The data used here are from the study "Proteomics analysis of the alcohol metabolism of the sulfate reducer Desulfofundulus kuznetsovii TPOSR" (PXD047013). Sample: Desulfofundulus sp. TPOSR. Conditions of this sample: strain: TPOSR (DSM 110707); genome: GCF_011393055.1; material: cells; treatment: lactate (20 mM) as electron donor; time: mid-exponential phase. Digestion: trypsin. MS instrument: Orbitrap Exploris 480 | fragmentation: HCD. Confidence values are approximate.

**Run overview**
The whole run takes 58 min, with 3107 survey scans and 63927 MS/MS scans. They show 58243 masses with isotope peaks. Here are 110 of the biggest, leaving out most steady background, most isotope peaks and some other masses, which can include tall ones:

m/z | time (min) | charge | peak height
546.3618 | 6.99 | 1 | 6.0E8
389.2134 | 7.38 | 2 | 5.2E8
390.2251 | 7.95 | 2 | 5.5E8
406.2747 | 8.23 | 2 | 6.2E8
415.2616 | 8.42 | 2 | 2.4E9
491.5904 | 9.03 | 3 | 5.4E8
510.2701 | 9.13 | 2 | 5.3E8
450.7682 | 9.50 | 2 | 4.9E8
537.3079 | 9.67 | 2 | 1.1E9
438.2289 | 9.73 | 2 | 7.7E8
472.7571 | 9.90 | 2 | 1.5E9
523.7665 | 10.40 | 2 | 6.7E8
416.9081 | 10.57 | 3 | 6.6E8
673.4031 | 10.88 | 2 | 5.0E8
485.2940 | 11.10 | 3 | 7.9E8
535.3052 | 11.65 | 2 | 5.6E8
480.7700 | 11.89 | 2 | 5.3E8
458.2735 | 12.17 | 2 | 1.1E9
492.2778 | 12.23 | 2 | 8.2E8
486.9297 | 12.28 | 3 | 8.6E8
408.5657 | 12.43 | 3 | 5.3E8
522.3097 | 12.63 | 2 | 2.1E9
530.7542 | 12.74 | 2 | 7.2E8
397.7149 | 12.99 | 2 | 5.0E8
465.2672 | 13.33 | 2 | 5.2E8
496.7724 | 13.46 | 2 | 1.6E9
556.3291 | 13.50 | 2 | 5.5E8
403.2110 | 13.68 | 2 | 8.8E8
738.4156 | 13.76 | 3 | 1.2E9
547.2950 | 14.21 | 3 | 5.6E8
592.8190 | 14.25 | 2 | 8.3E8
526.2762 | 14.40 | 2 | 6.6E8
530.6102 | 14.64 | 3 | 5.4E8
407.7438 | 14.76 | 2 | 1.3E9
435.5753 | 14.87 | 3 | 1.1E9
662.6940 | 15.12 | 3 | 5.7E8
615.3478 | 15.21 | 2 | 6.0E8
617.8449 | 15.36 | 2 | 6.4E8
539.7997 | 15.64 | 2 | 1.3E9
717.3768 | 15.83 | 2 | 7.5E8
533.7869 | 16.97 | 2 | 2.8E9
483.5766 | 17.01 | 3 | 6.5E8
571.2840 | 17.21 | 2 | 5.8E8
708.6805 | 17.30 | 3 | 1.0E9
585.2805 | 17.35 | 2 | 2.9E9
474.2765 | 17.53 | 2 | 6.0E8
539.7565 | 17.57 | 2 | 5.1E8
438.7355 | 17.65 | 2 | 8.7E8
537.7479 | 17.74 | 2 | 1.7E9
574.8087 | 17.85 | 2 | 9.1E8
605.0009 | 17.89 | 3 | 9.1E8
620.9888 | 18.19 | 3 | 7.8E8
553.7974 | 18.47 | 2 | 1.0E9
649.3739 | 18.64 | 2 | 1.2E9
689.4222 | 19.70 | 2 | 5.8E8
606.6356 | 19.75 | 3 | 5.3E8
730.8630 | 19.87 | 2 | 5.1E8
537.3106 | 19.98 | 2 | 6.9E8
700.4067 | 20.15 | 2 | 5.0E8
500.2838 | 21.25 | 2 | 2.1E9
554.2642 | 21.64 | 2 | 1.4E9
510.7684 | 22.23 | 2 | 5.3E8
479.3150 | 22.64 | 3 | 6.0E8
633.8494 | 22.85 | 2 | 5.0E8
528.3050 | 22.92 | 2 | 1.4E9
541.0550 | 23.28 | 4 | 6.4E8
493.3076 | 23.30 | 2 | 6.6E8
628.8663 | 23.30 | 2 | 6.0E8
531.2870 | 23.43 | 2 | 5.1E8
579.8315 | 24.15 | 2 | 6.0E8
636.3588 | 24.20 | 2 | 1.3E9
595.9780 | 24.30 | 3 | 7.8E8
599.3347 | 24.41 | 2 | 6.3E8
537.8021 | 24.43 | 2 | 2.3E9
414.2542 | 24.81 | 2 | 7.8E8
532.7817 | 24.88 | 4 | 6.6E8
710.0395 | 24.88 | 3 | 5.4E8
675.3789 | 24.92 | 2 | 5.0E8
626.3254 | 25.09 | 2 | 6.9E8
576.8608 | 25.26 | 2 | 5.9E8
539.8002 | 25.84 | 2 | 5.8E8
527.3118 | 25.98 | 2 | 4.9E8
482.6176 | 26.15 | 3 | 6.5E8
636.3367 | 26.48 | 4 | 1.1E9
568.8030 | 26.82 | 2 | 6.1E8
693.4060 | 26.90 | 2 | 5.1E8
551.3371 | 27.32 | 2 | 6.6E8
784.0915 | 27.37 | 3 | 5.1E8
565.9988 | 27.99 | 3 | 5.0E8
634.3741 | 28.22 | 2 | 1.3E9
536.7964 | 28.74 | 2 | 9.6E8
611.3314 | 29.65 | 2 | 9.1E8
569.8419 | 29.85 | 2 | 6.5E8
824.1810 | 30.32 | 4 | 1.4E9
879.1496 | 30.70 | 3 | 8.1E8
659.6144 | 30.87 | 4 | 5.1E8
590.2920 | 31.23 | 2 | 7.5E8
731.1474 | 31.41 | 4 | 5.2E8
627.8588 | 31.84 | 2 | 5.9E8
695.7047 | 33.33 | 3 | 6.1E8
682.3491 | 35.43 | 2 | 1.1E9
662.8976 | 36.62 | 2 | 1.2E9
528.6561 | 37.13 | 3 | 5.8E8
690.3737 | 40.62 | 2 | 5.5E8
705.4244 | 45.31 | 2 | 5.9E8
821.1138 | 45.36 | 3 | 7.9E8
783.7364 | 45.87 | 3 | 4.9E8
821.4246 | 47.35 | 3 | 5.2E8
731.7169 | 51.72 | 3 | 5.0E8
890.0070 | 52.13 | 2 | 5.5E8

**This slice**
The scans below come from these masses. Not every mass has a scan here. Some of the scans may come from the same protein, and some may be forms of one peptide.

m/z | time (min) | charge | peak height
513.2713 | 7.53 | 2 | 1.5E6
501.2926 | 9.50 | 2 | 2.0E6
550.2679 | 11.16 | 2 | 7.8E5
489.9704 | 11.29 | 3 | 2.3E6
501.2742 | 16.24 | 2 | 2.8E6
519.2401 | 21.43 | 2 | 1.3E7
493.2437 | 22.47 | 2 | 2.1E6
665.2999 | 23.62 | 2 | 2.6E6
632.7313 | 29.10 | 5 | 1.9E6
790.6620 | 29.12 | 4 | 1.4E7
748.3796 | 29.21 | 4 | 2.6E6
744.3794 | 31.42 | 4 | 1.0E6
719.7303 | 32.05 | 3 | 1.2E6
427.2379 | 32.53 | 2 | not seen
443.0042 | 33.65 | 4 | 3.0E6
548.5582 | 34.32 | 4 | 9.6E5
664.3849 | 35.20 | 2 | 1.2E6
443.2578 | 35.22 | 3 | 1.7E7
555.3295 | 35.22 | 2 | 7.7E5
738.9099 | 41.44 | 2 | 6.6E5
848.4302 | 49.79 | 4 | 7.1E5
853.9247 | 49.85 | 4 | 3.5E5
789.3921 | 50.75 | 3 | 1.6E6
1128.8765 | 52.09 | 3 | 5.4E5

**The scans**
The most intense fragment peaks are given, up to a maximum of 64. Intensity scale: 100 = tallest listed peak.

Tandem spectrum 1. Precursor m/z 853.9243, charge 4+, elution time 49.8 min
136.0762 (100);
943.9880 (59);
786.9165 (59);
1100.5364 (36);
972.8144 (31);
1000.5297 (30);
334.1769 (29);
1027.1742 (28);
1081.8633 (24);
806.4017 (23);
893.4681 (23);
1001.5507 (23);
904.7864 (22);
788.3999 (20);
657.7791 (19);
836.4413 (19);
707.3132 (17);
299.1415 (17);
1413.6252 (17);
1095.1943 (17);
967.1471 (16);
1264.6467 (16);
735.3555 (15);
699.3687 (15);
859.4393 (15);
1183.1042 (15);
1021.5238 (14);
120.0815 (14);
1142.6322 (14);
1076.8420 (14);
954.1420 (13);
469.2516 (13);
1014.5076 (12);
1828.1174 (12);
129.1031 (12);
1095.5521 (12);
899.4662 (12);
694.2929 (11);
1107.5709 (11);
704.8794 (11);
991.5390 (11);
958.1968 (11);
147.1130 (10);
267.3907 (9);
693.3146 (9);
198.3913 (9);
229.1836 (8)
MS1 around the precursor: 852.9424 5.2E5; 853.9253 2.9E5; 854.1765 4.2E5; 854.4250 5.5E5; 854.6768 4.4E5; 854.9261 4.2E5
Fragment annotation: 147.1130 y(1) +K, 788.3999 y(8), 859.4393 y(9) +A, 786.9165 y(15)++, 836.4413 y(16)++ +V, 893.4681 y(17)++ +N, 943.9880 y(18)++ +T, 1000.5297 y(19)++ +I, 904.7864 y(25)+++, 972.8144 y(27)+++ +GF, 1027.1742 y(28)+++ +Y, 1100.5364 y(30)+++ +GY, 334.1769 b(3) +IGY, 1413.6252 b(12), 129.1031 y(1)-H2O, 991.5390 y(19)-H2O++, 120.0815 immonium F, 136.0762 immonium Y
Suggested sequence: IGYYGFGQYENVITNVMLERLAASNGPTQGK, carrying a sodium ion in place of a proton (+21.982 Da) at an undetermined site (40%)
Protein: Quinone-modifying oxidoreductase subunit QmoA (SAMN02745219_03059, A0A1M6L541, Desulfofundulus thermosubterraneus), if the peptide is right

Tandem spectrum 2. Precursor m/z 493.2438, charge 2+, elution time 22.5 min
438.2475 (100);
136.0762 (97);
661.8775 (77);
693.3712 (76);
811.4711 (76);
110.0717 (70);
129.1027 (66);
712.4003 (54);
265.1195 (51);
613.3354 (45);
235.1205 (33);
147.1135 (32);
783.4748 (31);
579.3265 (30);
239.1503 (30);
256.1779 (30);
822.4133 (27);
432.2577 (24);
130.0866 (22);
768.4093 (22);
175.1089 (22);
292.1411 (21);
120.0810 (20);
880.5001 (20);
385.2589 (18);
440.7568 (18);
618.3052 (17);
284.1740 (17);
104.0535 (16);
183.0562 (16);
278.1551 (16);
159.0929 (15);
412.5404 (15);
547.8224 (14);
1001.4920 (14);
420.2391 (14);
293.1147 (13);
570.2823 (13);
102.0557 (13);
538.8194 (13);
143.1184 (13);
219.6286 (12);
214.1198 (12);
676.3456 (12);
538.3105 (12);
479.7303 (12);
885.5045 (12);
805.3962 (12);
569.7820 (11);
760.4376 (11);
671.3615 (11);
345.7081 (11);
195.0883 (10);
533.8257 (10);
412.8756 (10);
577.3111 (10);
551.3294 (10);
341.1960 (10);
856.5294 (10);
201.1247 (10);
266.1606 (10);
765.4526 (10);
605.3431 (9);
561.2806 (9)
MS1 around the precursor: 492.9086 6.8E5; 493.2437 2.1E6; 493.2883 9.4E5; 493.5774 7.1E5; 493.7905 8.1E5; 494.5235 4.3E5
Fragment annotation: 432.2577 y(4), 579.3265 y(5) +F, 693.3712 y(6) +N, 822.4133 y(7) +E, 293.1147 b(2) +YE, 676.3456 y(6)-NH3, 265.1195 a(2), 102.0557 immonium E, 120.0810 immonium F, 136.0762 immonium Y
Suggested sequence: YENFSLGR (99%)
Protein: Predicted amino acid dehydrogenase (SAMN02745219_02727, A0A1M6JXE3, Desulfofundulus thermosubterraneus)
Probably mixed in: VRPGQKVDITLDVLPGHK, 4+, precursor 493.79. Ions: 147.1135 y(1), 256.1779 b(2), 284.1740 y(2), 341.1960 y(3), 438.2475 y(4), 538.3105 b(5), 551.3294 y(5), 880.5001 b(8)

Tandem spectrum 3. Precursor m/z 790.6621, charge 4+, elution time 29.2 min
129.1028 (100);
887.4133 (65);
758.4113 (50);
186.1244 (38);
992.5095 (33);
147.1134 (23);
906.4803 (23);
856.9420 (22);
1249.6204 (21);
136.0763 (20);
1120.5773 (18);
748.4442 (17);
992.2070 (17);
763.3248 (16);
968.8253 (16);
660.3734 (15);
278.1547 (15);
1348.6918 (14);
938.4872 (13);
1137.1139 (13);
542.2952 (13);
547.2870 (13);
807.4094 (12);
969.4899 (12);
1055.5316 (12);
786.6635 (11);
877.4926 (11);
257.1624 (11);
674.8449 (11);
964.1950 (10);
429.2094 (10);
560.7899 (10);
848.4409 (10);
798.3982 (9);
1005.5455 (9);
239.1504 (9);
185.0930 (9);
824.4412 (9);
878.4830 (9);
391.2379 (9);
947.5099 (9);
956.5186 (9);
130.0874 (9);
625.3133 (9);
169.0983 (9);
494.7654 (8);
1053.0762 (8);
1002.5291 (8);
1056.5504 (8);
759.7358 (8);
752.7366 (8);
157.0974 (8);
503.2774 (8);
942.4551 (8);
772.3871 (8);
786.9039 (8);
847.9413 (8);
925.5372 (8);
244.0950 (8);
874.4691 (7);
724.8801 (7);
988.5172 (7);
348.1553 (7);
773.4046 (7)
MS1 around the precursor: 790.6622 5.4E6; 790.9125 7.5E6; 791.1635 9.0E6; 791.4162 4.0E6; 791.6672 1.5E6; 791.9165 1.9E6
Fragment annotation: 147.1134 y(1) +K, 278.1547 y(2) +M, 391.2379 y(3) +L, 748.4442 y(6) +TQK, 877.4926 y(7) +E, 1005.5455 y(8) +Q, 503.2774 y(8)++, 1120.5773 y(9) +D, 560.7899 y(9)++, 1249.6204 y(10) +E, 625.3133 y(10)++, 1348.6918 y(11) +V, 674.8449 y(11)++, 824.4412 y(14)++ +TVV, 938.4872 y(16)++ +DL, 1002.5291 y(17)++ +K, 1053.0762 y(18)++ +T, 1137.1139 y(20)++ +PA, 758.4113 y(20)+++, 186.1244 b(2) +GK, 257.1624 b(3) +A, 429.2094 b(5) +GD, 542.2952 b(6) +I, 772.3871 b(8) +TE, 887.4133 b(9) +D, 807.4094 b(16)++, 856.9420 b(17)++ +V, 906.4803 b(18)++ +V, 129.1028 y(1)-H2O, 130.0874 y(1)-NH3, 988.5172 y(8)-NH3, 494.7654 y(8)-NH3++, 169.0983 b(2)-NH3, 239.1504 b(3)-H2O, 798.3982 b(16)-H2O++, 847.9413 b(17)-H2O++, 848.4409 b(17)-NH3++, 947.5099 b(19)-NH3++, 244.0950 int. DQ
Suggested sequence: GKAGDITEDPATKDLTVVVEDQETQKLMK (99%)
Protein: Quinone-modifying oxidoreductase subunit QmoA (SAMN02745219_03059, A0A1M6L541, Desulfofundulus thermosubterraneus)

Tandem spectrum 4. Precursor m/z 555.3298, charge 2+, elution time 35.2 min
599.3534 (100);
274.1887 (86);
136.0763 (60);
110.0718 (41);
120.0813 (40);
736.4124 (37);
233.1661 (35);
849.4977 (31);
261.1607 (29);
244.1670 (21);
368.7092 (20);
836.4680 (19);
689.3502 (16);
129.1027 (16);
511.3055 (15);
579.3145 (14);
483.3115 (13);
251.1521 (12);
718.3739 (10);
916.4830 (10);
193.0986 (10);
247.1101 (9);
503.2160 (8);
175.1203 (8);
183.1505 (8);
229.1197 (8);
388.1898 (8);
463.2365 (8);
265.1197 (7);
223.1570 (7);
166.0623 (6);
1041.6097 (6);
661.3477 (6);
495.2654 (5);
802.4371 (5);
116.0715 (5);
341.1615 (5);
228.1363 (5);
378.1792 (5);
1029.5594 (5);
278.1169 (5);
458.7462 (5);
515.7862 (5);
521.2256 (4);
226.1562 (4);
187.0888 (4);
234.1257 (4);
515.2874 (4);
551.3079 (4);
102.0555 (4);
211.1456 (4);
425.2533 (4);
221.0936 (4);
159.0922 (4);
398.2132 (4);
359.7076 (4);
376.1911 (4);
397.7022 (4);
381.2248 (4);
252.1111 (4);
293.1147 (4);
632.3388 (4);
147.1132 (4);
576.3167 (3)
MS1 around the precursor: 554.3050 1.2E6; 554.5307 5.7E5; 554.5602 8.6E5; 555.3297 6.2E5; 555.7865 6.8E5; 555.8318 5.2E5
Fragment annotation: 175.1203 y(1) +R, 274.1887 y(2) +V, 599.3534 y(5) +PLD, 736.4124 y(6) +H, 368.7092 y(6)++, 849.4977 y(7) +I, 425.2533 y(7)++, 261.1607 b(2) +FI, 511.3055 b(4) +IH, 836.4680 b(7) +PLD, 359.7076 y(6)-H2O++, 233.1661 a(2), 483.3115 a(4), 183.1505 int. PL-CO, 211.1456 int. PL, 223.1570 int. IH-CO, 229.1197 int. LD, 251.1521 int. IH, 110.0718 immonium H, 120.0813 immonium F
Suggested sequence: FIIHPLDVR (98%)
Protein: Predicted amino acid dehydrogenase (SAMN02745219_02727, A0A1M6JXE3, Desulfofundulus thermosubterraneus)

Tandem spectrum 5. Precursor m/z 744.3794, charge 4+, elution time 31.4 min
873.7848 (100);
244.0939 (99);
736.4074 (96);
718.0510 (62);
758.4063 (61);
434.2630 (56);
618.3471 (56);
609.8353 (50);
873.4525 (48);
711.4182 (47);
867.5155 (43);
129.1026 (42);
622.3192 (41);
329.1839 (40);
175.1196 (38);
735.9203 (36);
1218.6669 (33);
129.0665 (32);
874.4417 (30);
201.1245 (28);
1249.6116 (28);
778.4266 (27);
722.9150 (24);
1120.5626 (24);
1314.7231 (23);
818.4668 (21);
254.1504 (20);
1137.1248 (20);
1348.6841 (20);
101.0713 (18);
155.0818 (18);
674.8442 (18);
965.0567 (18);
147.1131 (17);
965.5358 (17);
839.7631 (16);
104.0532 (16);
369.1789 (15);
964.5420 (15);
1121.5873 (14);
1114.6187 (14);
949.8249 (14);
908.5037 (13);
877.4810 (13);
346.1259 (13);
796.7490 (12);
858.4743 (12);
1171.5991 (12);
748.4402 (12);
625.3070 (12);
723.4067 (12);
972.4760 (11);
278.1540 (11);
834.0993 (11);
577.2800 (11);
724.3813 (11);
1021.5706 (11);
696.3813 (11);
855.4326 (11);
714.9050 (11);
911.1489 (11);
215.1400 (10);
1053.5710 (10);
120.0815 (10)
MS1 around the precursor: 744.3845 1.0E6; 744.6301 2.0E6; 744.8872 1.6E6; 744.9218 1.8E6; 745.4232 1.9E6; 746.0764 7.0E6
Relative to scan 3, the neutral mass is about 185.13 Da lighter. Shared peaks include that scan's y(7), y(9), y(10), y(10)++, y(11), y(11)++, y(20)++ and y(20)+++.
Fragment annotation: 147.1131 y(1) +K, 278.1540 y(2) +M, 748.4402 y(6), 877.4810 y(7) +E, 1120.5626 y(9) +DQ, 1249.6116 y(10) +E, 625.3070 y(10)++, 1348.6841 y(11) +V, 674.8442 y(11)++, 724.3813 y(12)++ +V, 1137.1248 y(20)++, 758.4063 y(20)+++, 796.7490 y(21)+++ +D, 839.7631 y(22)+++ +E, 873.4525 y(23)+++ +T, 911.1489 y(24)+++ +I, 129.0665 b(2) +AG, 244.0939 b(3) +D, 129.1026 y(1)-H2O, 101.0713 a(2), 346.1259 int. TED, 104.0532 immonium M, 873.7848 y(23)+++ iso1
Suggested sequence: AGDITEDPATKDLTVVVEDQETQKLMK (99%)
Protein: Quinone-modifying oxidoreductase subunit QmoA (SAMN02745219_03059, A0A1M6L541, Desulfofundulus thermosubterraneus)

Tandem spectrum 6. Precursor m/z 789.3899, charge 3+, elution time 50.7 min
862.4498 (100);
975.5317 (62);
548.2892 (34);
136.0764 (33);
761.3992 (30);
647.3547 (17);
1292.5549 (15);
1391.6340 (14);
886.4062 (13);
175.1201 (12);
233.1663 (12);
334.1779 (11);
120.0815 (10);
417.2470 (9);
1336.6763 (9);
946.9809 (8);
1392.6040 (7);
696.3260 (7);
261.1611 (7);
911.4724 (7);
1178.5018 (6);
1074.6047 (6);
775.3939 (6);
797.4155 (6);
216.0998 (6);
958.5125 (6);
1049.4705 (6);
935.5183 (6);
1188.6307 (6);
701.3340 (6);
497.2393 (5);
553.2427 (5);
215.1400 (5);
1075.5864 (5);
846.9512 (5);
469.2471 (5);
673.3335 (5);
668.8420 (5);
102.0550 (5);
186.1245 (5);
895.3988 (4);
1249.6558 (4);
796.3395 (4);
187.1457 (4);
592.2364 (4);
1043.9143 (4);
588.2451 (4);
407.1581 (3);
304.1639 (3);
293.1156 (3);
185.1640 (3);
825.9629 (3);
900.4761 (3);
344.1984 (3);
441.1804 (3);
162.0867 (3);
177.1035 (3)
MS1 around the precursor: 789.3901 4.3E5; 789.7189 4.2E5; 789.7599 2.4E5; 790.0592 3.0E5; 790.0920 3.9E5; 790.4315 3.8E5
Fragment annotation: 175.1201 y(1) +R, 304.1639 y(2) +E, 417.2470 y(3) +L, 548.2892 y(4) +M, 647.3547 y(5) +V, 761.3992 y(6) +N, 862.4498 y(7) +T, 975.5317 y(8) +I, 1074.6047 y(9) +V, 1188.6307 y(10) +N, 334.1779 b(3) +IGY, 497.2393 b(4) +Y, 701.3340 b(6) +GF, 886.4062 b(8) +GQ, 1049.4705 b(9) +Y, 1178.5018 b(10) +E, 1292.5549 b(11) +N, 1391.6340 b(12) +V, 958.5125 y(8)-NH3, 469.2471 a(4), 673.3335 a(6), 187.1457 int. IT-CO, 215.1400 int. IT, 216.0998 int. TN, 293.1156 int. YE, 344.1984 int. VML, 407.1581 int. YEN, 441.1804 int. GYYG, 102.0550 immonium E, 120.0815 immonium F, 136.0764 immonium Y
Suggested sequence: IGYYGFGQYENVITNVMLER (99%)
Protein: Quinone-modifying oxidoreductase subunit QmoA (SAMN02745219_03059, A0A1M6L541, Desulfofundulus thermosubterraneus)

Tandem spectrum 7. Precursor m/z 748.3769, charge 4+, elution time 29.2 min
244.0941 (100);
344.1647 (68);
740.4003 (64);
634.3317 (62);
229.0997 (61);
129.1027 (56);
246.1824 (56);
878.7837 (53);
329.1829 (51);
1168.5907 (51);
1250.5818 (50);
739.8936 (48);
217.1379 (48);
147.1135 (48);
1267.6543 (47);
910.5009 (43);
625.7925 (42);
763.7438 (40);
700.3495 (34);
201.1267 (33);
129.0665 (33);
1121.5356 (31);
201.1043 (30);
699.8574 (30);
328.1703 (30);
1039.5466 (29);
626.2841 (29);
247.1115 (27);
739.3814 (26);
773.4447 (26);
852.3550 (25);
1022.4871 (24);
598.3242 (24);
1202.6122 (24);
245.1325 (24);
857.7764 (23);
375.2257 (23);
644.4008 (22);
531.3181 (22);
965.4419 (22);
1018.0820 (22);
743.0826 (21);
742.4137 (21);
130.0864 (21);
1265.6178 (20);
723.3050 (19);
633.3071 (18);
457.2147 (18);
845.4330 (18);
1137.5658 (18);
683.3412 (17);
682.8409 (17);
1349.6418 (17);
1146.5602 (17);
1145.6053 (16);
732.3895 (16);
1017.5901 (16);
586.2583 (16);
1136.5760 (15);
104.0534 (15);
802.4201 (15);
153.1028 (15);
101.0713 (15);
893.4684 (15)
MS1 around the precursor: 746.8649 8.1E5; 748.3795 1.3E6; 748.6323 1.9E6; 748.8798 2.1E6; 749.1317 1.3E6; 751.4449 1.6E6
Compared with scan 5, the neutral mass is about 15.99 Da heavier. Shared peaks include scan 5's b(2), b(3) and y(1). Moved by the same mass, divided by the ion's charge: that scan's y(7) to 893.4684, y(9) to 1136.5760, y(10) to 1265.6178, y(10)++ to 633.3071, y(11)++ to 682.8409.
Fragment annotation: 147.1135 y(1) +K, 893.4684 y(7), 1136.5760 y(9) +DQ, 1265.6178 y(10) +E, 633.3071 y(10)++, 682.8409 y(11)++ +V, 763.7438 y(20)+++, 1202.6122 y(21)++ +D, 878.7837 y(23)+++ +TE, 129.0665 b(2) +AG, 244.0941 b(3) +D, 129.1027 y(1)-H2O, 130.0864 y(1)-NH3, 101.0713 a(2), 104.0534 immonium M, 683.3412 y(11)++ iso1
Suggested sequence: AGDITEDPATKDLTVVVEDQETQKLM[+15.9949]K (90%)
Protein: Quinone-modifying oxidoreductase subunit QmoA (SAMN02745219_03059, A0A1M6L541, Desulfofundulus thermosubterraneus)

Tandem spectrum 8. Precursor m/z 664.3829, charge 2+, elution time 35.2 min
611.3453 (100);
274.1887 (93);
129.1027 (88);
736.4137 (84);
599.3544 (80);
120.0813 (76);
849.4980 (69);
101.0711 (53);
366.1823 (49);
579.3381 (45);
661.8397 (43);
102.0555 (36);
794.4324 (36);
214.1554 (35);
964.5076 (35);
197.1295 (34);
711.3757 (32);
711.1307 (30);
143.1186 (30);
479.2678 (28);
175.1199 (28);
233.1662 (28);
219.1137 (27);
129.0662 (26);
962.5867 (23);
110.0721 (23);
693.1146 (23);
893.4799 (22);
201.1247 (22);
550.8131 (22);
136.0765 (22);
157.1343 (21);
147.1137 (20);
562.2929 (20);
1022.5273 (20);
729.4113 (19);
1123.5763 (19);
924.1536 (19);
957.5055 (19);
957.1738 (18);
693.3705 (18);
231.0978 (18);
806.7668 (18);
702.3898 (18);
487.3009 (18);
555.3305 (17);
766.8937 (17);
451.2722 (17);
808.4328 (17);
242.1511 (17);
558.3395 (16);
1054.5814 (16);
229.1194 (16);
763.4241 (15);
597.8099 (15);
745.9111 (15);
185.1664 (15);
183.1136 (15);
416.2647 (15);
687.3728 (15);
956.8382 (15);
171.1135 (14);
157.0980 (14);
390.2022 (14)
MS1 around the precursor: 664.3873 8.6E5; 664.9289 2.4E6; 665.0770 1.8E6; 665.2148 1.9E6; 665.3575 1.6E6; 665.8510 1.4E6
Compared with scan 4, this peptide measures about 218.11 Da heavier. The two peak together, so the shorter may have broken off the longer in the ion source. The peaks in common include that scan's y(1), y(2), y(5), y(6) and y(7). Shifted by that mass: scan 4's b(2) to 479.2678 (b(4) here), b(4) to 729.4113 (b(6) here), b(7) to 1054.5814 (b(9) here).
Fragment annotation: 175.1199 y(1) +R, 274.1887 y(2) +V, 599.3544 y(5) +PLD, 736.4137 y(6) +H, 849.4980 y(7) +I, 962.5867 y(8) +I, 555.3305 y(9)++ +F, 219.1137 b(2) +FA, 366.1823 b(3) +F, 479.2678 b(4) +I, 729.4113 b(6) +IH, 1054.5814 b(9) +PLD, 451.2722 a(4), 110.0721 immonium H, 120.0813 immonium F
Suggested sequence: FAFIIHPLDVR (99%)
Protein: Predicted amino acid dehydrogenase (SAMN02745219_02727, A0A1M6JXE3, Desulfofundulus thermosubterraneus)

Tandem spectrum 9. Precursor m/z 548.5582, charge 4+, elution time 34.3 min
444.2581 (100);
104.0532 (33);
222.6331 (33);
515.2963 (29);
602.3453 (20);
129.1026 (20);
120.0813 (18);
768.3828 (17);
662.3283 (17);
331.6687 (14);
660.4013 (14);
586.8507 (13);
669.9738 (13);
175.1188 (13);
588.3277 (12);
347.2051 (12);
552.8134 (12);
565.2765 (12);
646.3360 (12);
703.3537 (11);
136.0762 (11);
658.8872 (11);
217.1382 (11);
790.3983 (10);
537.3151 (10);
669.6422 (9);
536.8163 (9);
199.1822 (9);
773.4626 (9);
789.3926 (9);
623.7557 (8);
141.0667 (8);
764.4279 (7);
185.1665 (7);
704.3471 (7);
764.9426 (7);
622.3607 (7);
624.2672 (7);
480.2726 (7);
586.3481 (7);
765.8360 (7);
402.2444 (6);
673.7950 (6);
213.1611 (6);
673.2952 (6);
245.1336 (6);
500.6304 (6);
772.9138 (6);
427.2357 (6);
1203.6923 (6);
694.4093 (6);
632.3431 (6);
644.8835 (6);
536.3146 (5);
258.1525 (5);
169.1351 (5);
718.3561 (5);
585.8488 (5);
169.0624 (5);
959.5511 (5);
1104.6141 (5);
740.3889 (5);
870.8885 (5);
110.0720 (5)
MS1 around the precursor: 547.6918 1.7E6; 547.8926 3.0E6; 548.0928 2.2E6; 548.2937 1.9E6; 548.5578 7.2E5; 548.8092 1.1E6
Fragment annotation: 175.1188 y(1) +R, 347.2051 y(3) +AT, 444.2581 y(4) +P, 222.6331 y(4)++, 515.2963 y(5) +A, 258.1525 y(5)++, 646.3360 y(6) +M, 703.3537 y(7) +G, 245.1336 b(2) +LM, 1104.6141 b(9), 552.8134 b(9)++, 1203.6923 b(10) +V, 602.3453 b(10)++, 658.8872 b(11)++ +L, 694.4093 b(12)++ +A, 427.2357 y(4)-NH3, 772.9138 y(15)-NH3++, 764.4279 b(14)-H2O++, 217.1382 a(2), 185.1665 int. LV-CO, 213.1611 int. LV, 104.0532 immonium M, 120.0813 immonium F
Suggested sequence: LMKEKFDLVVLATGMAPATR (99%)
Protein: Quinone-modifying oxidoreductase subunit QmoA (SAMN02745219_03059, A0A1M6L541, Desulfofundulus thermosubterraneus)

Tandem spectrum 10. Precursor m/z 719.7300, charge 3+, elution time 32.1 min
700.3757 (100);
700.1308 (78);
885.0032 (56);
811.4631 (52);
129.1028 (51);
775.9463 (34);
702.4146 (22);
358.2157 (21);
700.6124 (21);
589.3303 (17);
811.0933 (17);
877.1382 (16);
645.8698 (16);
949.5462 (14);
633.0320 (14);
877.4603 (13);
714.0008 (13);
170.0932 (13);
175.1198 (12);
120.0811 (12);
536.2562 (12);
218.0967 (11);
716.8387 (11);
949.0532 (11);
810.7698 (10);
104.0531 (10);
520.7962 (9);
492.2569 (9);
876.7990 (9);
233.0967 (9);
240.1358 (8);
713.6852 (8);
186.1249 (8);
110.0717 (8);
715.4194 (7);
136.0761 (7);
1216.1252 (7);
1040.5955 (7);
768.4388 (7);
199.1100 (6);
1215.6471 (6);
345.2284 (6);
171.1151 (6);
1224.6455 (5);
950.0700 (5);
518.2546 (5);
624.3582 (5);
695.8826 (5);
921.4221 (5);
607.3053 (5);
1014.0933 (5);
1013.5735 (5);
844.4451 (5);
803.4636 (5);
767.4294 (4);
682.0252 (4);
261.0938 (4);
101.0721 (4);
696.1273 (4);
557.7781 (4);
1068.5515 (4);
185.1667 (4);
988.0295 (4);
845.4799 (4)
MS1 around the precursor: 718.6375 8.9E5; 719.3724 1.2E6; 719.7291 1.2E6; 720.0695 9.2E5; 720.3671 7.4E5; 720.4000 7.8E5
Fragment annotation: 175.1198 y(1) +R, 345.2284 y(3) +VA, 715.4194 y(6) +VRD, 358.2157 y(6)++, 1040.5955 y(9) +PLD, 520.7962 y(9)++, 589.3303 y(10)++ +H, 645.8698 y(11)++ +I, 702.4146 y(12)++ +I, 775.9463 y(13)++ +F, 811.4631 y(14)++ +A, 885.0032 y(15)++ +F, 949.0532 y(16)++ +K, 633.0320 y(16)+++, 1013.5735 y(17)++ +E, 261.0938 b(2) +ME, 536.2562 b(4) +KF, 607.3053 b(5) +A, 767.4294 y(13)-NH3++, 518.2546 b(4)-H2O, 233.0967 a(2), 104.0531 immonium M, 110.0717 immonium H, 120.0811 immonium F
Suggested sequence: MEKFAFIIHPLDVRDVAR (99%)
Protein: Predicted amino acid dehydrogenase (SAMN02745219_02727, A0A1M6JXE3, Desulfofundulus thermosubterraneus)

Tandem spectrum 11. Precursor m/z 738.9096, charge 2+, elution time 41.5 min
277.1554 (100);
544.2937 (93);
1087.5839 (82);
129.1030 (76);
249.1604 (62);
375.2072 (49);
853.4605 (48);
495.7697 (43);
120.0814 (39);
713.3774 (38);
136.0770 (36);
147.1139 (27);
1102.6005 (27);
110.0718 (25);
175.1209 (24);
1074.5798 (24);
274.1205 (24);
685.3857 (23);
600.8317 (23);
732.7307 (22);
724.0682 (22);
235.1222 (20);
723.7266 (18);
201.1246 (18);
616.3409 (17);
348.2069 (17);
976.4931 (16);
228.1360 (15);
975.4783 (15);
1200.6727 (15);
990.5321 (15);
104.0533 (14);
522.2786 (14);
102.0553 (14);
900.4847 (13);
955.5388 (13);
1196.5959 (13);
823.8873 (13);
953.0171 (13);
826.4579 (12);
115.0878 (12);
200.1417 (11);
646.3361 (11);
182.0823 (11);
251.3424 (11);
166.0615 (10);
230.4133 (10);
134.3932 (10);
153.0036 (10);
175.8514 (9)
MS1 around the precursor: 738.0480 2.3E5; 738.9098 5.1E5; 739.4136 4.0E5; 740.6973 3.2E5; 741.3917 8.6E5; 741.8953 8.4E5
Fragment annotation: 147.1139 y(1) +K, 375.2072 y(3) +PM, 522.2786 y(4) +F, 853.4605 y(7) +LFA, 990.5321 y(8) +H, 495.7697 y(8)++, 1087.5839 y(9) +P, 544.2937 y(9)++, 1200.6727 y(10) +L, 600.8317 y(10)++, 277.1554 b(2) +IY, 955.5388 b(8), 1102.6005 b(9) +F, 129.1030 y(1)-H2O, 249.1604 a(2), 235.1222 int. PH, 348.2069 int. LPH, 713.3774 int. PHLFAF, 104.0533 immonium M, 110.0718 immonium H, 120.0814 immonium F, 136.0770 immonium Y
Suggested sequence: IYLPHLFAFPMK (99%)
Protein: Quinone-modifying oxidoreductase subunit QmoA (SAMN02745219_03059, A0A1M6L541, Desulfofundulus thermosubterraneus)

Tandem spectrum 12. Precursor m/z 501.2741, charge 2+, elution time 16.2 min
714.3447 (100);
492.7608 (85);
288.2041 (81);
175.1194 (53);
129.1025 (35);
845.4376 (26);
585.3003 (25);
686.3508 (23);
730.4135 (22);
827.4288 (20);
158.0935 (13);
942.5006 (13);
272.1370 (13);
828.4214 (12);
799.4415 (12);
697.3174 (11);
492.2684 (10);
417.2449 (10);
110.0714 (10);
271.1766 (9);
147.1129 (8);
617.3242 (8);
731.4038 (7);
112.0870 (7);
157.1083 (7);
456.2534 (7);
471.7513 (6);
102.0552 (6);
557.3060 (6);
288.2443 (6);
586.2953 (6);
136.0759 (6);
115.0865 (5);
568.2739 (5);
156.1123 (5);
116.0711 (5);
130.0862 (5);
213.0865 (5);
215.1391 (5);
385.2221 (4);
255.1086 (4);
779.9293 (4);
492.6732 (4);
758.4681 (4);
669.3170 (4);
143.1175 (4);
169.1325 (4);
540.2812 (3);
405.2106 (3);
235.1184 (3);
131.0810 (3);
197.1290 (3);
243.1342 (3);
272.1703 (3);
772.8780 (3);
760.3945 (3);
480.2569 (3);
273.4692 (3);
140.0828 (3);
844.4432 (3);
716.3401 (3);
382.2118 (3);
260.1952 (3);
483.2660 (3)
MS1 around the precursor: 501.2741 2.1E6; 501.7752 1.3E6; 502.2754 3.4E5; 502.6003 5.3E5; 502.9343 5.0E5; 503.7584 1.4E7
Fragment annotation: 175.1194 y(1) +R, 288.2041 y(2) +I, 417.2449 y(3) +E, 617.3242 y(5) +AE, 845.4376 y(7) +EV, 385.2221 b(3) +REV, 456.2534 b(4) +A, 585.3003 b(5) +E, 714.3447 b(6) +E, 827.4288 b(7) +I, 157.1083 y(1)-H2O, 158.0935 y(1)-NH3, 271.1766 y(2)-NH3, 828.4214 y(7)-NH3, 568.2739 b(5)-NH3, 697.3174 b(6)-NH3, 405.2106 b(7)-H2O++, 557.3060 a(5), 686.3508 a(6), 492.2684 precursor-H2O++, 492.7608 precursor-NH3++, 215.1391 int. EI-CO, 243.1342 int. EI, 102.0552 immonium E, 112.0870 immonium R-NH3
Suggested sequence: REVAEEIR (99%)
Protein: WYL domain-containing protein (GFC01_00025, A0A6N7ILZ5, Desulfofundulus thermobenzoicus)

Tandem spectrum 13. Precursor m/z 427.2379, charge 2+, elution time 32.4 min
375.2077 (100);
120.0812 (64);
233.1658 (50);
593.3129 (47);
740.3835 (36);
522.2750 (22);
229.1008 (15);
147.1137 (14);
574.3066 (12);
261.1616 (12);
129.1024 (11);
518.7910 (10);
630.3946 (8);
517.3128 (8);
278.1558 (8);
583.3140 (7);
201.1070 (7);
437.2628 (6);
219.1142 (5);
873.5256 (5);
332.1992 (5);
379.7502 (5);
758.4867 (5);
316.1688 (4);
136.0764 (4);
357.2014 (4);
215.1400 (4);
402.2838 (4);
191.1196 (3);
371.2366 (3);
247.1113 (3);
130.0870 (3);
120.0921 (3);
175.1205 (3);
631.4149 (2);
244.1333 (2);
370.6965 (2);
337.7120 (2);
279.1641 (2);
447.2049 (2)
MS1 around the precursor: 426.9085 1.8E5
Compared with scan 11, the neutral mass is about 623.34 Da lighter. The peaks in common include scan 11's y(1), y(3) and y(4). Shifted by that mass: that scan's b(8) to 332.1992 (b(3) here).
Fragment annotation: 147.1137 y(1) +K, 278.1558 y(2) +M, 375.2077 y(3) +P, 522.2750 y(4) +F, 593.3129 y(5) +A, 740.3835 y(6) +F, 370.6965 y(6)++, 261.1616 b(2) +LF, 332.1992 b(3) +A, 129.1024 y(1)-H2O, 130.0870 y(1)-NH3, 233.1658 a(2), 191.1196 int. FA-CO, 201.1070 int. PM-CO, 219.1142 int. FA, 229.1008 int. PM, 316.1688 int. AFP, 120.0812 immonium F
Suggested sequence: LFAFPMK (99%)
Protein: Quinone-modifying oxidoreductase subunit QmoA (SAMN02745219_03059, A0A1M6L541, Desulfofundulus thermosubterraneus)

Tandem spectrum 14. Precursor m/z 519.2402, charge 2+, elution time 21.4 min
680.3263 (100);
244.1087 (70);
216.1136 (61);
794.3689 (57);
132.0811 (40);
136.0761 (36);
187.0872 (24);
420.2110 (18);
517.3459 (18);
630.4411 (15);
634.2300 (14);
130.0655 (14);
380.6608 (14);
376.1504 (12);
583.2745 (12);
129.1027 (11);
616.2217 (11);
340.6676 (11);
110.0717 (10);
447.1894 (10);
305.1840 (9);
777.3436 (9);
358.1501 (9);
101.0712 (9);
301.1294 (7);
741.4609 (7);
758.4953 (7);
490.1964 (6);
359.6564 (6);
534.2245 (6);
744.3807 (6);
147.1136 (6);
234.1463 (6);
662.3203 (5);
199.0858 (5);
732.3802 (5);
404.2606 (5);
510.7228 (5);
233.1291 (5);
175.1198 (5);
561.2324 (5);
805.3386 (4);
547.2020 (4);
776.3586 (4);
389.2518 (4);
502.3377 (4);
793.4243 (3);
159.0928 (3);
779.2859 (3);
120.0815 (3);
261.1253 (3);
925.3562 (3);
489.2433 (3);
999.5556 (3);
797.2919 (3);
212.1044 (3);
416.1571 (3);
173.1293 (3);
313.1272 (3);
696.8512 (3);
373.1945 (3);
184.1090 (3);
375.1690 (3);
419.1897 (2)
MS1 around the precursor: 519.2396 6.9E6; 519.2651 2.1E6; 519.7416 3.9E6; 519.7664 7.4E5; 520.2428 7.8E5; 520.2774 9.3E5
Fragment annotation: 147.1136 y(1) +K, 234.1463 y(2) +S, 305.1840 y(3) +A, 420.2110 y(4) +D, 583.2745 y(5) +Y, 680.3263 y(6) +P, 340.6676 y(6)++, 794.3689 y(7) +N, 244.1087 b(2) +GW, 358.1501 b(3) +N, 129.1027 y(1)-H2O, 662.3203 y(6)-H2O, 776.3586 y(7)-H2O, 777.3436 y(7)-NH3, 216.1136 a(2), 510.7228 precursor-NH3++, 184.1090 int. NP-CO, 212.1044 int. NP, 233.1291 int. PY-CO, 261.1253 int. PY, 301.1294 int. WN, 375.1690 int. NPY, 376.1504 int. PYD, 447.1894 int. PYDA, 490.1964 int. NPYD, 534.2245 int. PYDAS, 136.0761 immonium Y, 159.0928 immonium W
Suggested sequence: GWNPYDASK (99%)
Protein: Quinone-modifying oxidoreductase subunit QmoA (SAMN02745219_03059, A0A1M6L541, Desulfofundulus thermosubterraneus)

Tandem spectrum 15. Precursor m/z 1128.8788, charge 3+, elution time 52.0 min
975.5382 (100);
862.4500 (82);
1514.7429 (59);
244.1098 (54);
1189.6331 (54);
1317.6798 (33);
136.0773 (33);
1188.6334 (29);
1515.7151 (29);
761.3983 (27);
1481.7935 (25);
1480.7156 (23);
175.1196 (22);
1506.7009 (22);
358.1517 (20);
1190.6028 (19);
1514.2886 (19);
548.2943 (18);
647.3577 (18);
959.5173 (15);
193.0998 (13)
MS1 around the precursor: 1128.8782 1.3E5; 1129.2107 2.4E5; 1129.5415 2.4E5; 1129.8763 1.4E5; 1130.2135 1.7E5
Compared with scan 6, this peptide measures about 1018.47 Da heavier. Recurring here: that scan's y(1), y(4), y(5), y(6), y(7), y(8) and y(10). Moved by the same mass: scan 6's b(4) to 1515.7151 (b(13) here).
Fragment annotation: 175.1196 y(1) +R, 548.2943 y(4) +MLE, 647.3577 y(5) +V, 761.3983 y(6) +N, 862.4500 y(7) +T, 975.5382 y(8) +I, 1188.6334 y(10) +NV, 1317.6798 y(11) +E, 244.1098 b(2) +GW, 358.1517 b(3) +N, 1515.7151 b(13), 136.0773 immonium Y
Suggested sequence: GWNPYDASKIGYYGFGQYENVITNVMLER (90%)
Protein: Quinone-modifying oxidoreductase subunit QmoA (SAMN02745219_03059, A0A1M6L541, Desulfofundulus thermosubterraneus)

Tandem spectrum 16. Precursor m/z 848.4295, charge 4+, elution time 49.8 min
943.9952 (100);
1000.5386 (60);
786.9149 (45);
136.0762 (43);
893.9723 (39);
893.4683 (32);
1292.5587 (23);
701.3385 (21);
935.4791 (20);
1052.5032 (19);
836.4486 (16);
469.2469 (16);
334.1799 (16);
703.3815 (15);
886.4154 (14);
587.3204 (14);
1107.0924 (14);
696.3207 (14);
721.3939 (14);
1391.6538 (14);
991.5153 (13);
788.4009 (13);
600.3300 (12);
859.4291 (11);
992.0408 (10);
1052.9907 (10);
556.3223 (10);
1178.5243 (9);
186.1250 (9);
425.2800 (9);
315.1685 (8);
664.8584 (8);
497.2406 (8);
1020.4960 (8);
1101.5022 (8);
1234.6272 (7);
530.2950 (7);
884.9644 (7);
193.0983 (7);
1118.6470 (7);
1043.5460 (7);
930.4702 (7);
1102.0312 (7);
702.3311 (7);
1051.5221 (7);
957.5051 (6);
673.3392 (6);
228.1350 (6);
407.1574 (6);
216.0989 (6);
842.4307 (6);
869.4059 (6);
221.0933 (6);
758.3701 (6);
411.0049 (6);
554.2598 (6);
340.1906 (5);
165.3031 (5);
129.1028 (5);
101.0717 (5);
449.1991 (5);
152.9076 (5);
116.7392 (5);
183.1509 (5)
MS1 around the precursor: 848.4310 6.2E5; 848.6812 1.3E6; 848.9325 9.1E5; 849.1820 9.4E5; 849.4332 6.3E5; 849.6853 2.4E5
Relative to scan 6, this peptide measures about 1024.54 Da heavier. Shared peaks include that scan's b(3), b(4), b(6), b(8), b(10), b(11) and b(12).
Fragment annotation: 530.2950 y(5), 587.3204 y(6) +G, 788.4009 y(8) +SN, 859.4291 y(9) +A, 930.4702 y(10) +A, 1043.5460 y(11) +L, 600.3300 y(12)++ +R, 664.8584 y(13)++ +E, 721.3939 y(14)++ +L, 786.9149 y(15)++ +M, 836.4486 y(16)++ +V, 893.4683 y(17)++ +N, 943.9952 y(18)++ +T, 1000.5386 y(19)++ +I, 1107.0924 y(21)++ +NV, 334.1799 b(3) +IGY, 497.2406 b(4) +Y, 554.2598 b(5) +G, 701.3385 b(6) +F, 886.4154 b(8) +GQ, 1178.5243 b(10) +YE, 1292.5587 b(11) +N, 1391.6538 b(12) +V, 129.1028 y(1)-H2O, 186.1250 y(2)-H2O, 315.1685 y(3)-NH3, 884.9644 y(17)-NH3++, 935.4791 y(18)-NH3++, 991.5153 y(19)-H2O++, 469.2469 a(4), 673.3392 a(6), 193.0983 int. GY-CO, 216.0989 int. TN, 221.0933 int. GY, 407.1574 int. YEN, 101.0717 immonium Q, 136.0762 immonium Y, 893.9723 y(17)++ iso1
Suggested sequence: IGYYGFGQYENVITNVMLERLAASNGPTQGK (99%)
Protein: Quinone-modifying oxidoreductase subunit QmoA (SAMN02745219_03059, A0A1M6L541, Desulfofundulus thermosubterraneus)

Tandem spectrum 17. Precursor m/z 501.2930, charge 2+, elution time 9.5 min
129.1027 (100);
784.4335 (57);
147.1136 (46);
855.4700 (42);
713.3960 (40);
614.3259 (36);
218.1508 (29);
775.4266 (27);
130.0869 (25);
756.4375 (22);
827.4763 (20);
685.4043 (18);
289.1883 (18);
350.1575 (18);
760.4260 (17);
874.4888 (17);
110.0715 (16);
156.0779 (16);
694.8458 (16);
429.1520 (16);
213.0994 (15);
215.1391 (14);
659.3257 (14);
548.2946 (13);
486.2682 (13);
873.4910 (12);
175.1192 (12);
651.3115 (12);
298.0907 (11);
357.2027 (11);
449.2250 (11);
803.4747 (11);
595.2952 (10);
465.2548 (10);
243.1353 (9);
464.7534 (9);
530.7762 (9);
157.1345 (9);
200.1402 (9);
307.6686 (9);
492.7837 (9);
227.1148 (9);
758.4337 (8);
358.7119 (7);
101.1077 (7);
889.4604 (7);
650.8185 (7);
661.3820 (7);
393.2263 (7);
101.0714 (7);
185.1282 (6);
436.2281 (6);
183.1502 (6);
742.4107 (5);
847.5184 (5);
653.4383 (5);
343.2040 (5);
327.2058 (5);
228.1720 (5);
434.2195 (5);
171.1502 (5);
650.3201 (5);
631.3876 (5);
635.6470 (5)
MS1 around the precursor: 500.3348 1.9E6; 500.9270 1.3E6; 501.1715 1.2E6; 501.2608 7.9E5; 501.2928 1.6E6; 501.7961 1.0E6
Fragment annotation: 147.1136 y(1) +K, 218.1508 y(2) +A, 289.1883 y(3) +A, 486.2682 b(4), 614.3259 b(5) +Q, 307.6686 b(5)++, 713.3960 b(6) +V, 357.2027 b(6)++, 784.4335 b(7) +A, 855.4700 b(8) +A, 129.1027 y(1)-H2O, 130.0869 y(1)-NH3, 200.1402 y(2)-H2O, 227.1148 b(2)-NH3, 685.4043 a(6), 756.4375 a(7), 827.4763 a(8), 492.7837 precursor-NH3++, 101.0714 immonium Q, 101.1077 immonium K
Suggested sequence: SRLEQVAAK (99%)
Protein: Predicted amino acid dehydrogenase (SAMN02745219_02727, A0A1M6JXE3, Desulfofundulus thermosubterraneus)

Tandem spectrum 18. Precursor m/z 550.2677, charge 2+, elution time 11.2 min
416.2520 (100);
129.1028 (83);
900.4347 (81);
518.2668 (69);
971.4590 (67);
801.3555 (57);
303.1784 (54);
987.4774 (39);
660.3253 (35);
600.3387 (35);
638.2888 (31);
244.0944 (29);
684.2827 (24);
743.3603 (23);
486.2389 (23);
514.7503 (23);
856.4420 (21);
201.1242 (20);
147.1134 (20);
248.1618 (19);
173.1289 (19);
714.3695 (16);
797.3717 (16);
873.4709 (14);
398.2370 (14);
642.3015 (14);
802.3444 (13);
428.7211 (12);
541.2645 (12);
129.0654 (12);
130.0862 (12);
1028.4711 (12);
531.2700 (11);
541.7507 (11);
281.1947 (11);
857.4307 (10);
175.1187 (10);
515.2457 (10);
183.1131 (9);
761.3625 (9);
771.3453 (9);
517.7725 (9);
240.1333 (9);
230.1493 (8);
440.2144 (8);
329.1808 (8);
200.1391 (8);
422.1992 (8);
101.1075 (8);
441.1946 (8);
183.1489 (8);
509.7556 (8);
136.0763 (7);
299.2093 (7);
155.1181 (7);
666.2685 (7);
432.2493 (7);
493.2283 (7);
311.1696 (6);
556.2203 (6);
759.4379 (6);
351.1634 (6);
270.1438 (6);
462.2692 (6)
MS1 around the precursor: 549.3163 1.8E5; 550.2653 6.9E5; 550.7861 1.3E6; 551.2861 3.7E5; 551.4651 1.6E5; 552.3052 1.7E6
Relative to scan 5, this peptide measures about 1874.97 Da lighter. Recurring here: that scan's b(2), b(3) and y(1).
Fragment annotation: 147.1134 y(1) +K, 248.1618 y(2) +T, 416.2520 y(4) +PA, 531.2700 y(5) +D, 660.3253 y(6) +E, 743.3603 y(7) +T[-18.0106], 856.4420 y(8) +I, 428.7211 y(8)++, 971.4590 y(9) +D, 486.2389 y(9)++, 1028.4711 y(10) +G, 514.7503 y(10)++, 129.0654 b(2) +AG, 244.0944 b(3) +D, 440.2144 b(5) +IT[-18.0106], 684.2827 b(7) +ED, 129.1028 y(1)-H2O, 130.0862 y(1)-NH3, 230.1493 y(2)-H2O, 398.2370 y(4)-H2O, 642.3015 y(6)-H2O, 422.1992 b(5)-H2O, 666.2685 b(7)-H2O, 541.2645 precursor-H2O++, 541.7507 precursor-NH3++, 270.1438 int. PAT, 101.1075 immonium K
Suggested sequence: AGDIT[-18.0106]EDPATK (85%)
Protein: Quinone-modifying oxidoreductase subunit QmoA (SAMN02745219_03059, A0A1M6L541, Desulfofundulus thermosubterraneus)

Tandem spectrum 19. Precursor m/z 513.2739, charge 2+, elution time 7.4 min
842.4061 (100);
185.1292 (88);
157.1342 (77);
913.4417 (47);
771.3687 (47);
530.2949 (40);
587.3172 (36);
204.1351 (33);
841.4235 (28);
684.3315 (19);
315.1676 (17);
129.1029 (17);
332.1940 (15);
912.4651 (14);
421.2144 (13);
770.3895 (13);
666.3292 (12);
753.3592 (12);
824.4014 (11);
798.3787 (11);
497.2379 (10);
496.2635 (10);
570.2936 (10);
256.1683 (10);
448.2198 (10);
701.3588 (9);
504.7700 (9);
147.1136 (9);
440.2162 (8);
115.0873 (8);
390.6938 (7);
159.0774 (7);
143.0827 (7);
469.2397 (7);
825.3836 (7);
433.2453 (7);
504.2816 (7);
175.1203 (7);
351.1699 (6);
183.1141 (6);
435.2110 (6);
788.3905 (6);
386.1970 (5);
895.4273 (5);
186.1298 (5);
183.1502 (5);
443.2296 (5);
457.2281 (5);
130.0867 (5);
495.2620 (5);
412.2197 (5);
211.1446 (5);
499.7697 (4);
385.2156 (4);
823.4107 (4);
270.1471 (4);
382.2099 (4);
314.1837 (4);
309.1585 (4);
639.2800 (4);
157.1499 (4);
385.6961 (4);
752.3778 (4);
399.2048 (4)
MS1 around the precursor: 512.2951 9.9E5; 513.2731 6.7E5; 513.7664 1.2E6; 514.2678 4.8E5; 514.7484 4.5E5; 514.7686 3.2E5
Fragment annotation: 147.1136 y(1) +K, 204.1351 y(2) +G, 332.1940 y(3) +Q, 433.2453 y(4) +T, 530.2949 y(5) +P, 587.3172 y(6) +G, 701.3588 y(7) +N, 770.3895 y(8) +S[-18.0106], 385.6961 y(8)++, 841.4235 y(9) +A, 421.2144 y(9)++, 912.4651 y(10) +A, 185.1292 b(2) +LA, 256.1683 b(3) +A, 129.1029 y(1)-H2O, 130.0867 y(1)-NH3, 314.1837 y(3)-H2O, 315.1676 y(3)-NH3, 570.2936 y(6)-NH3, 684.3315 y(7)-NH3, 752.3778 y(8)-H2O, 753.3592 y(8)-NH3, 823.4107 y(9)-H2O, 824.4014 y(9)-NH3, 895.4273 y(10)-NH3, 448.2198 y(10)-NH3++, 157.1342 a(2), 504.7700 precursor-NH3++, 115.0873 int. AA-CO, 143.0827 int. AA
Suggested sequence: LAAS[-18.0106]NGPTQGK (90%)
Protein: Quinone-modifying oxidoreductase subunit QmoA (SAMN02745219_03059, A0A1M6L541, Desulfofundulus thermosubterraneus)

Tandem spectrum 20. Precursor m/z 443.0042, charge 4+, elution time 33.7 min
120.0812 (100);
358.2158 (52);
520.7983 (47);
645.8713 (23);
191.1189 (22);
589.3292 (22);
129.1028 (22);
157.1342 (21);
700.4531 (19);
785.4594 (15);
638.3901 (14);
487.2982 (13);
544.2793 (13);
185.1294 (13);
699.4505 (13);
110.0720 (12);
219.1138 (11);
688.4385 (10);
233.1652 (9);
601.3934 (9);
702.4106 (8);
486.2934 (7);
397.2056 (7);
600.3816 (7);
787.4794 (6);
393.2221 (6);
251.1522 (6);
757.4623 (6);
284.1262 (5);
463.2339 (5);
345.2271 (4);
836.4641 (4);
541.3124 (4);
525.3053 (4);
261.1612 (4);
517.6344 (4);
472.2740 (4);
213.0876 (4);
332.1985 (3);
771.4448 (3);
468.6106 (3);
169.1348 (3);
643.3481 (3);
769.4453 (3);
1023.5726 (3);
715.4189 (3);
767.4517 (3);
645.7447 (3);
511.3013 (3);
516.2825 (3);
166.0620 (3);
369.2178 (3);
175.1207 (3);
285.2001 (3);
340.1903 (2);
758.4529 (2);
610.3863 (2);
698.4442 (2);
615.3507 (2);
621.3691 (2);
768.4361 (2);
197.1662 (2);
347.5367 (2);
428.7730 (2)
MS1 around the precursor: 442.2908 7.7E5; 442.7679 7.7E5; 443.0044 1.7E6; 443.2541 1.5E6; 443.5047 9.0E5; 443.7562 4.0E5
Against scan 10, the neutral mass is about 388.18 Da lighter. The peaks in common include scan 10's y(1), y(3), y(6), y(6)++, y(9)++, y(10)++, y(11)++ and y(12)++.
Fragment annotation: 175.1207 y(1) +R, 345.2271 y(3) +VA, 715.4189 y(6) +VRD, 358.2158 y(6)++, 472.2740 y(8)++ +LD, 520.7983 y(9)++ +P, 347.5367 y(9)+++, 589.3292 y(10)++ +H, 393.2221 y(10)+++, 645.8713 y(11)++ +I, 702.4106 y(12)++ +I, 468.6106 y(12)+++, 517.6344 y(13)+++ +F, 541.3124 y(14)+++ +A, 219.1138 b(2) +FA, 1023.5726 y(9)-NH3, 191.1189 a(2), 233.1652 int. FI-CO, 251.1522 int. IH, 261.1612 int. FI, 332.1985 int. AFI, 463.2339 int. HPLD, 110.0720 immonium H, 120.0812 immonium F
Suggested sequence: FAFIIHPLDVRDVAR (99%)
Protein: Predicted amino acid dehydrogenase (SAMN02745219_02727, A0A1M6JXE3, Desulfofundulus thermosubterraneus)

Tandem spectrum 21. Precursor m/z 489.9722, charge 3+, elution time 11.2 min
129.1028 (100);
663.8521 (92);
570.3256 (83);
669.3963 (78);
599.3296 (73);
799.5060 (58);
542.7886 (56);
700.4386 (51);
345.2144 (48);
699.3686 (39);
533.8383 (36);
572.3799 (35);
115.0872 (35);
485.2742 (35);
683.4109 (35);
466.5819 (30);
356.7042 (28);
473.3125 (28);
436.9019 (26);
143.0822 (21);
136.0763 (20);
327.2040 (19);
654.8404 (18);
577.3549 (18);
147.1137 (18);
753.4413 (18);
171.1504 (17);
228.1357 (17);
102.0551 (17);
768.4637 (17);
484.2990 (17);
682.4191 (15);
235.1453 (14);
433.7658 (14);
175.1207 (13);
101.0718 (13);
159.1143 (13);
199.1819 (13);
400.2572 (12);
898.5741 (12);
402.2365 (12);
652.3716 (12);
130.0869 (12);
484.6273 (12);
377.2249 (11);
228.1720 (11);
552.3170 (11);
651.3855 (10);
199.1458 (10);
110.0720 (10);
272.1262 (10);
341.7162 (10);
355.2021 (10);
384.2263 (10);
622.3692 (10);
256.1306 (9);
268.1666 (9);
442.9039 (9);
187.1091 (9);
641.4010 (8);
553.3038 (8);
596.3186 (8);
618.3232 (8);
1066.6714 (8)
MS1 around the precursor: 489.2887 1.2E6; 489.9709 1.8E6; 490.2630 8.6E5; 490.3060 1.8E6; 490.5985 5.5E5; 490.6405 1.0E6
Fragment annotation: 147.1137 y(1) +K, 700.4386 y(6), 799.5060 y(7) +V, 400.2572 y(7)++, 129.1028 y(1)-H2O, 130.0869 y(1)-NH3, 228.1720 y(2)-H2O, 683.4109 y(6)-NH3, 484.2990 precursor-NH3+++, 327.2040 int. VLN, 101.0718 immonium Q
Suggested sequence: ASARIIGVVLNQVK (50%)
Protein: non-specific protein-tyrosine kinase (SAMN02745219_03210, A0A1M6LPX4, Desulfofundulus thermosubterraneus), if the peptide is right

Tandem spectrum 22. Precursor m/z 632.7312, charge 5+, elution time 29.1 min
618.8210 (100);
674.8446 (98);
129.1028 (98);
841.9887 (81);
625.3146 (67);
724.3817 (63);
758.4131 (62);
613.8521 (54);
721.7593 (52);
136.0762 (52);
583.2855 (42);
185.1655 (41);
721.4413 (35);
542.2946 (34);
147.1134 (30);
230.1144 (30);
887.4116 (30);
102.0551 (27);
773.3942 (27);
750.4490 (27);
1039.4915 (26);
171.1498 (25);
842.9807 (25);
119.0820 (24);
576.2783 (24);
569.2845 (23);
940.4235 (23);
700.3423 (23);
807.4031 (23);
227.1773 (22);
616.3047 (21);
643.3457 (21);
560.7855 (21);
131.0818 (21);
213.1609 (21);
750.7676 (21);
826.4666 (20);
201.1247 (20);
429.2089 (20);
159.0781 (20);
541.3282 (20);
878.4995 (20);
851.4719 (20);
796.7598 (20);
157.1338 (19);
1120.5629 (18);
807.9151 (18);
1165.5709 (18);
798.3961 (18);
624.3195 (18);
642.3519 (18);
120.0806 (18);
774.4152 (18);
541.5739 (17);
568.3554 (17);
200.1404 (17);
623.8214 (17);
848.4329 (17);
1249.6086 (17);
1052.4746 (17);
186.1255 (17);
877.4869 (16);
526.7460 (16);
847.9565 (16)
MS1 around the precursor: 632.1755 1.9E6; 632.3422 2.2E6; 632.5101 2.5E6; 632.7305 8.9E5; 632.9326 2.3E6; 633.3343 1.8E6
Same neutral mass as scan 3, at another charge and at about the same time. Recurring here: scan 3's y(1), y(7), y(9), y(9)++, y(10), y(10)++, y(11)++ and y(20)+++.
Fragment annotation: 147.1134 y(1) +K, 877.4869 y(7), 1120.5629 y(9) +DQ, 560.7855 y(9)++, 1249.6086 y(10) +E, 625.3146 y(10)++, 674.8446 y(11)++ +V, 724.3817 y(12)++ +V, 758.4131 y(20)+++, 796.7598 y(21)+++ +D, 186.1255 b(2) +GK, 429.2089 b(5) +AGD, 542.2946 b(6) +I, 643.3457 b(7) +T, 887.4116 b(9) +ED, 700.3423 b(14)++, 807.4031 b(16)++ +LT, 129.1028 y(1)-H2O, 616.3047 y(10)-H2O++, 120.0806 b(3)-H2O++, 798.3961 b(16)-H2O++, 848.4329 b(17)-NH3++, 102.0551 immonium E
Suggested sequence: GKAGDITEDPATKDLTVVVEDQETQKLMK (99%)
Protein: Quinone-modifying oxidoreductase subunit QmoA (SAMN02745219_03059, A0A1M6L541, Desulfofundulus thermosubterraneus)

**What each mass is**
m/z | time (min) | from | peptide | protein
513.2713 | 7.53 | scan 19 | LAAS[-18.0106]NGPTQGK | Quinone-modifying oxidoreductase subunit QmoA (A0A1M6L541)
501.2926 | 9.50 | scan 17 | SRLEQVAAK | Predicted amino acid dehydrogenase (A0A1M6JXE3)
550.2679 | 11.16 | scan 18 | AGDIT[-18.0106]EDPATK | Quinone-modifying oxidoreductase subunit QmoA (A0A1M6L541)
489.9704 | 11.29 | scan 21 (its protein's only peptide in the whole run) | ASARIIGVVLNQVK (only a guess) | non-specific protein-tyrosine kinase (A0A1M6LPX4), if the peptide is right (rests on one peptide)
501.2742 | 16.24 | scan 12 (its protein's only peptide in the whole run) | REVAEEIR | WYL domain-containing protein (A0A6N7ILZ5) (rests on one peptide)
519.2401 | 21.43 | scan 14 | GWNPYDASK | Quinone-modifying oxidoreductase subunit QmoA (A0A1M6L541)
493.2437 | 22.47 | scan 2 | YENFSLGR | Predicted amino acid dehydrogenase (A0A1M6JXE3)
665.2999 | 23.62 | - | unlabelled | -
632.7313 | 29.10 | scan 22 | GKAGDITEDPATKDLTVVVEDQETQKLMK | Quinone-modifying oxidoreductase subunit QmoA (A0A1M6L541)
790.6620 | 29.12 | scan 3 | GKAGDITEDPATKDLTVVVEDQETQKLMK | Quinone-modifying oxidoreductase subunit QmoA (A0A1M6L541)
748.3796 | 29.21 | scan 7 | AGDITEDPATKDLTVVVEDQETQKLM[+15.9949]K | Quinone-modifying oxidoreductase subunit QmoA (A0A1M6L541)
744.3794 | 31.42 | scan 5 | AGDITEDPATKDLTVVVEDQETQKLMK | Quinone-modifying oxidoreductase subunit QmoA (A0A1M6L541)
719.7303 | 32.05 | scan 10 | MEKFAFIIHPLDVRDVAR | Predicted amino acid dehydrogenase (A0A1M6JXE3)
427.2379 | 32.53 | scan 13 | LFAFPMK | Quinone-modifying oxidoreductase subunit QmoA (A0A1M6L541)
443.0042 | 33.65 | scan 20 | FAFIIHPLDVRDVAR | Predicted amino acid dehydrogenase (A0A1M6JXE3)
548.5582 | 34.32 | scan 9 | LMKEKFDLVVLATGMAPATR | Quinone-modifying oxidoreductase subunit QmoA (A0A1M6L541)
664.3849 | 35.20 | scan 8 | FAFIIHPLDVR | Predicted amino acid dehydrogenase (A0A1M6JXE3)
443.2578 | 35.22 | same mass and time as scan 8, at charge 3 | FAFIIHPLDVR | Predicted amino acid dehydrogenase (A0A1M6JXE3)
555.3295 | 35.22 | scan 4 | FIIHPLDVR | Predicted amino acid dehydrogenase (A0A1M6JXE3)
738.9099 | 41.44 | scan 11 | IYLPHLFAFPMK | Quinone-modifying oxidoreductase subunit QmoA (A0A1M6L541)
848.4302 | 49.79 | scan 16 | IGYYGFGQYENVITNVMLERLAASNGPTQGK | Quinone-modifying oxidoreductase subunit QmoA (A0A1M6L541)
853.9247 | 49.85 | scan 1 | IGYYGFGQYENVITNVMLERLAASNGPTQGK, carrying a sodium ion in place of a proton (+21.982 Da) at an undetermined site (only a guess) | Quinone-modifying oxidoreductase subunit QmoA (A0A1M6L541), if the peptide is right
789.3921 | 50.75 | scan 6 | IGYYGFGQYENVITNVMLER | Quinone-modifying oxidoreductase subunit QmoA (A0A1M6L541)
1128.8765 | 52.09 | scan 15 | GWNPYDASKIGYYGFGQYENVITNVMLER | Quinone-modifying oxidoreductase subunit QmoA (A0A1M6L541)

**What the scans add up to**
- Scans 2, 4, 8, 10, 17 and 20: 6 peptides of Predicted amino acid dehydrogenase (SAMN02745219_02727, A0A1M6JXE3, Desulfofundulus thermosubterraneus). These scans cover residues 1-18, 184-192 and 302-309 of its 369 residues.
- Scans 3, 5, 6, 7, 9, 11, 13, 14, 15, 16, 18, 19 and 22: 11 peptides of Quinone-modifying oxidoreductase subunit QmoA (SAMN02745219_03059, A0A1M6L541, Desulfofundulus thermosubterraneus). These scans cover residues 133-144, 188-227 and 312-357 of its 413 residues. Scan 1 may belong here too.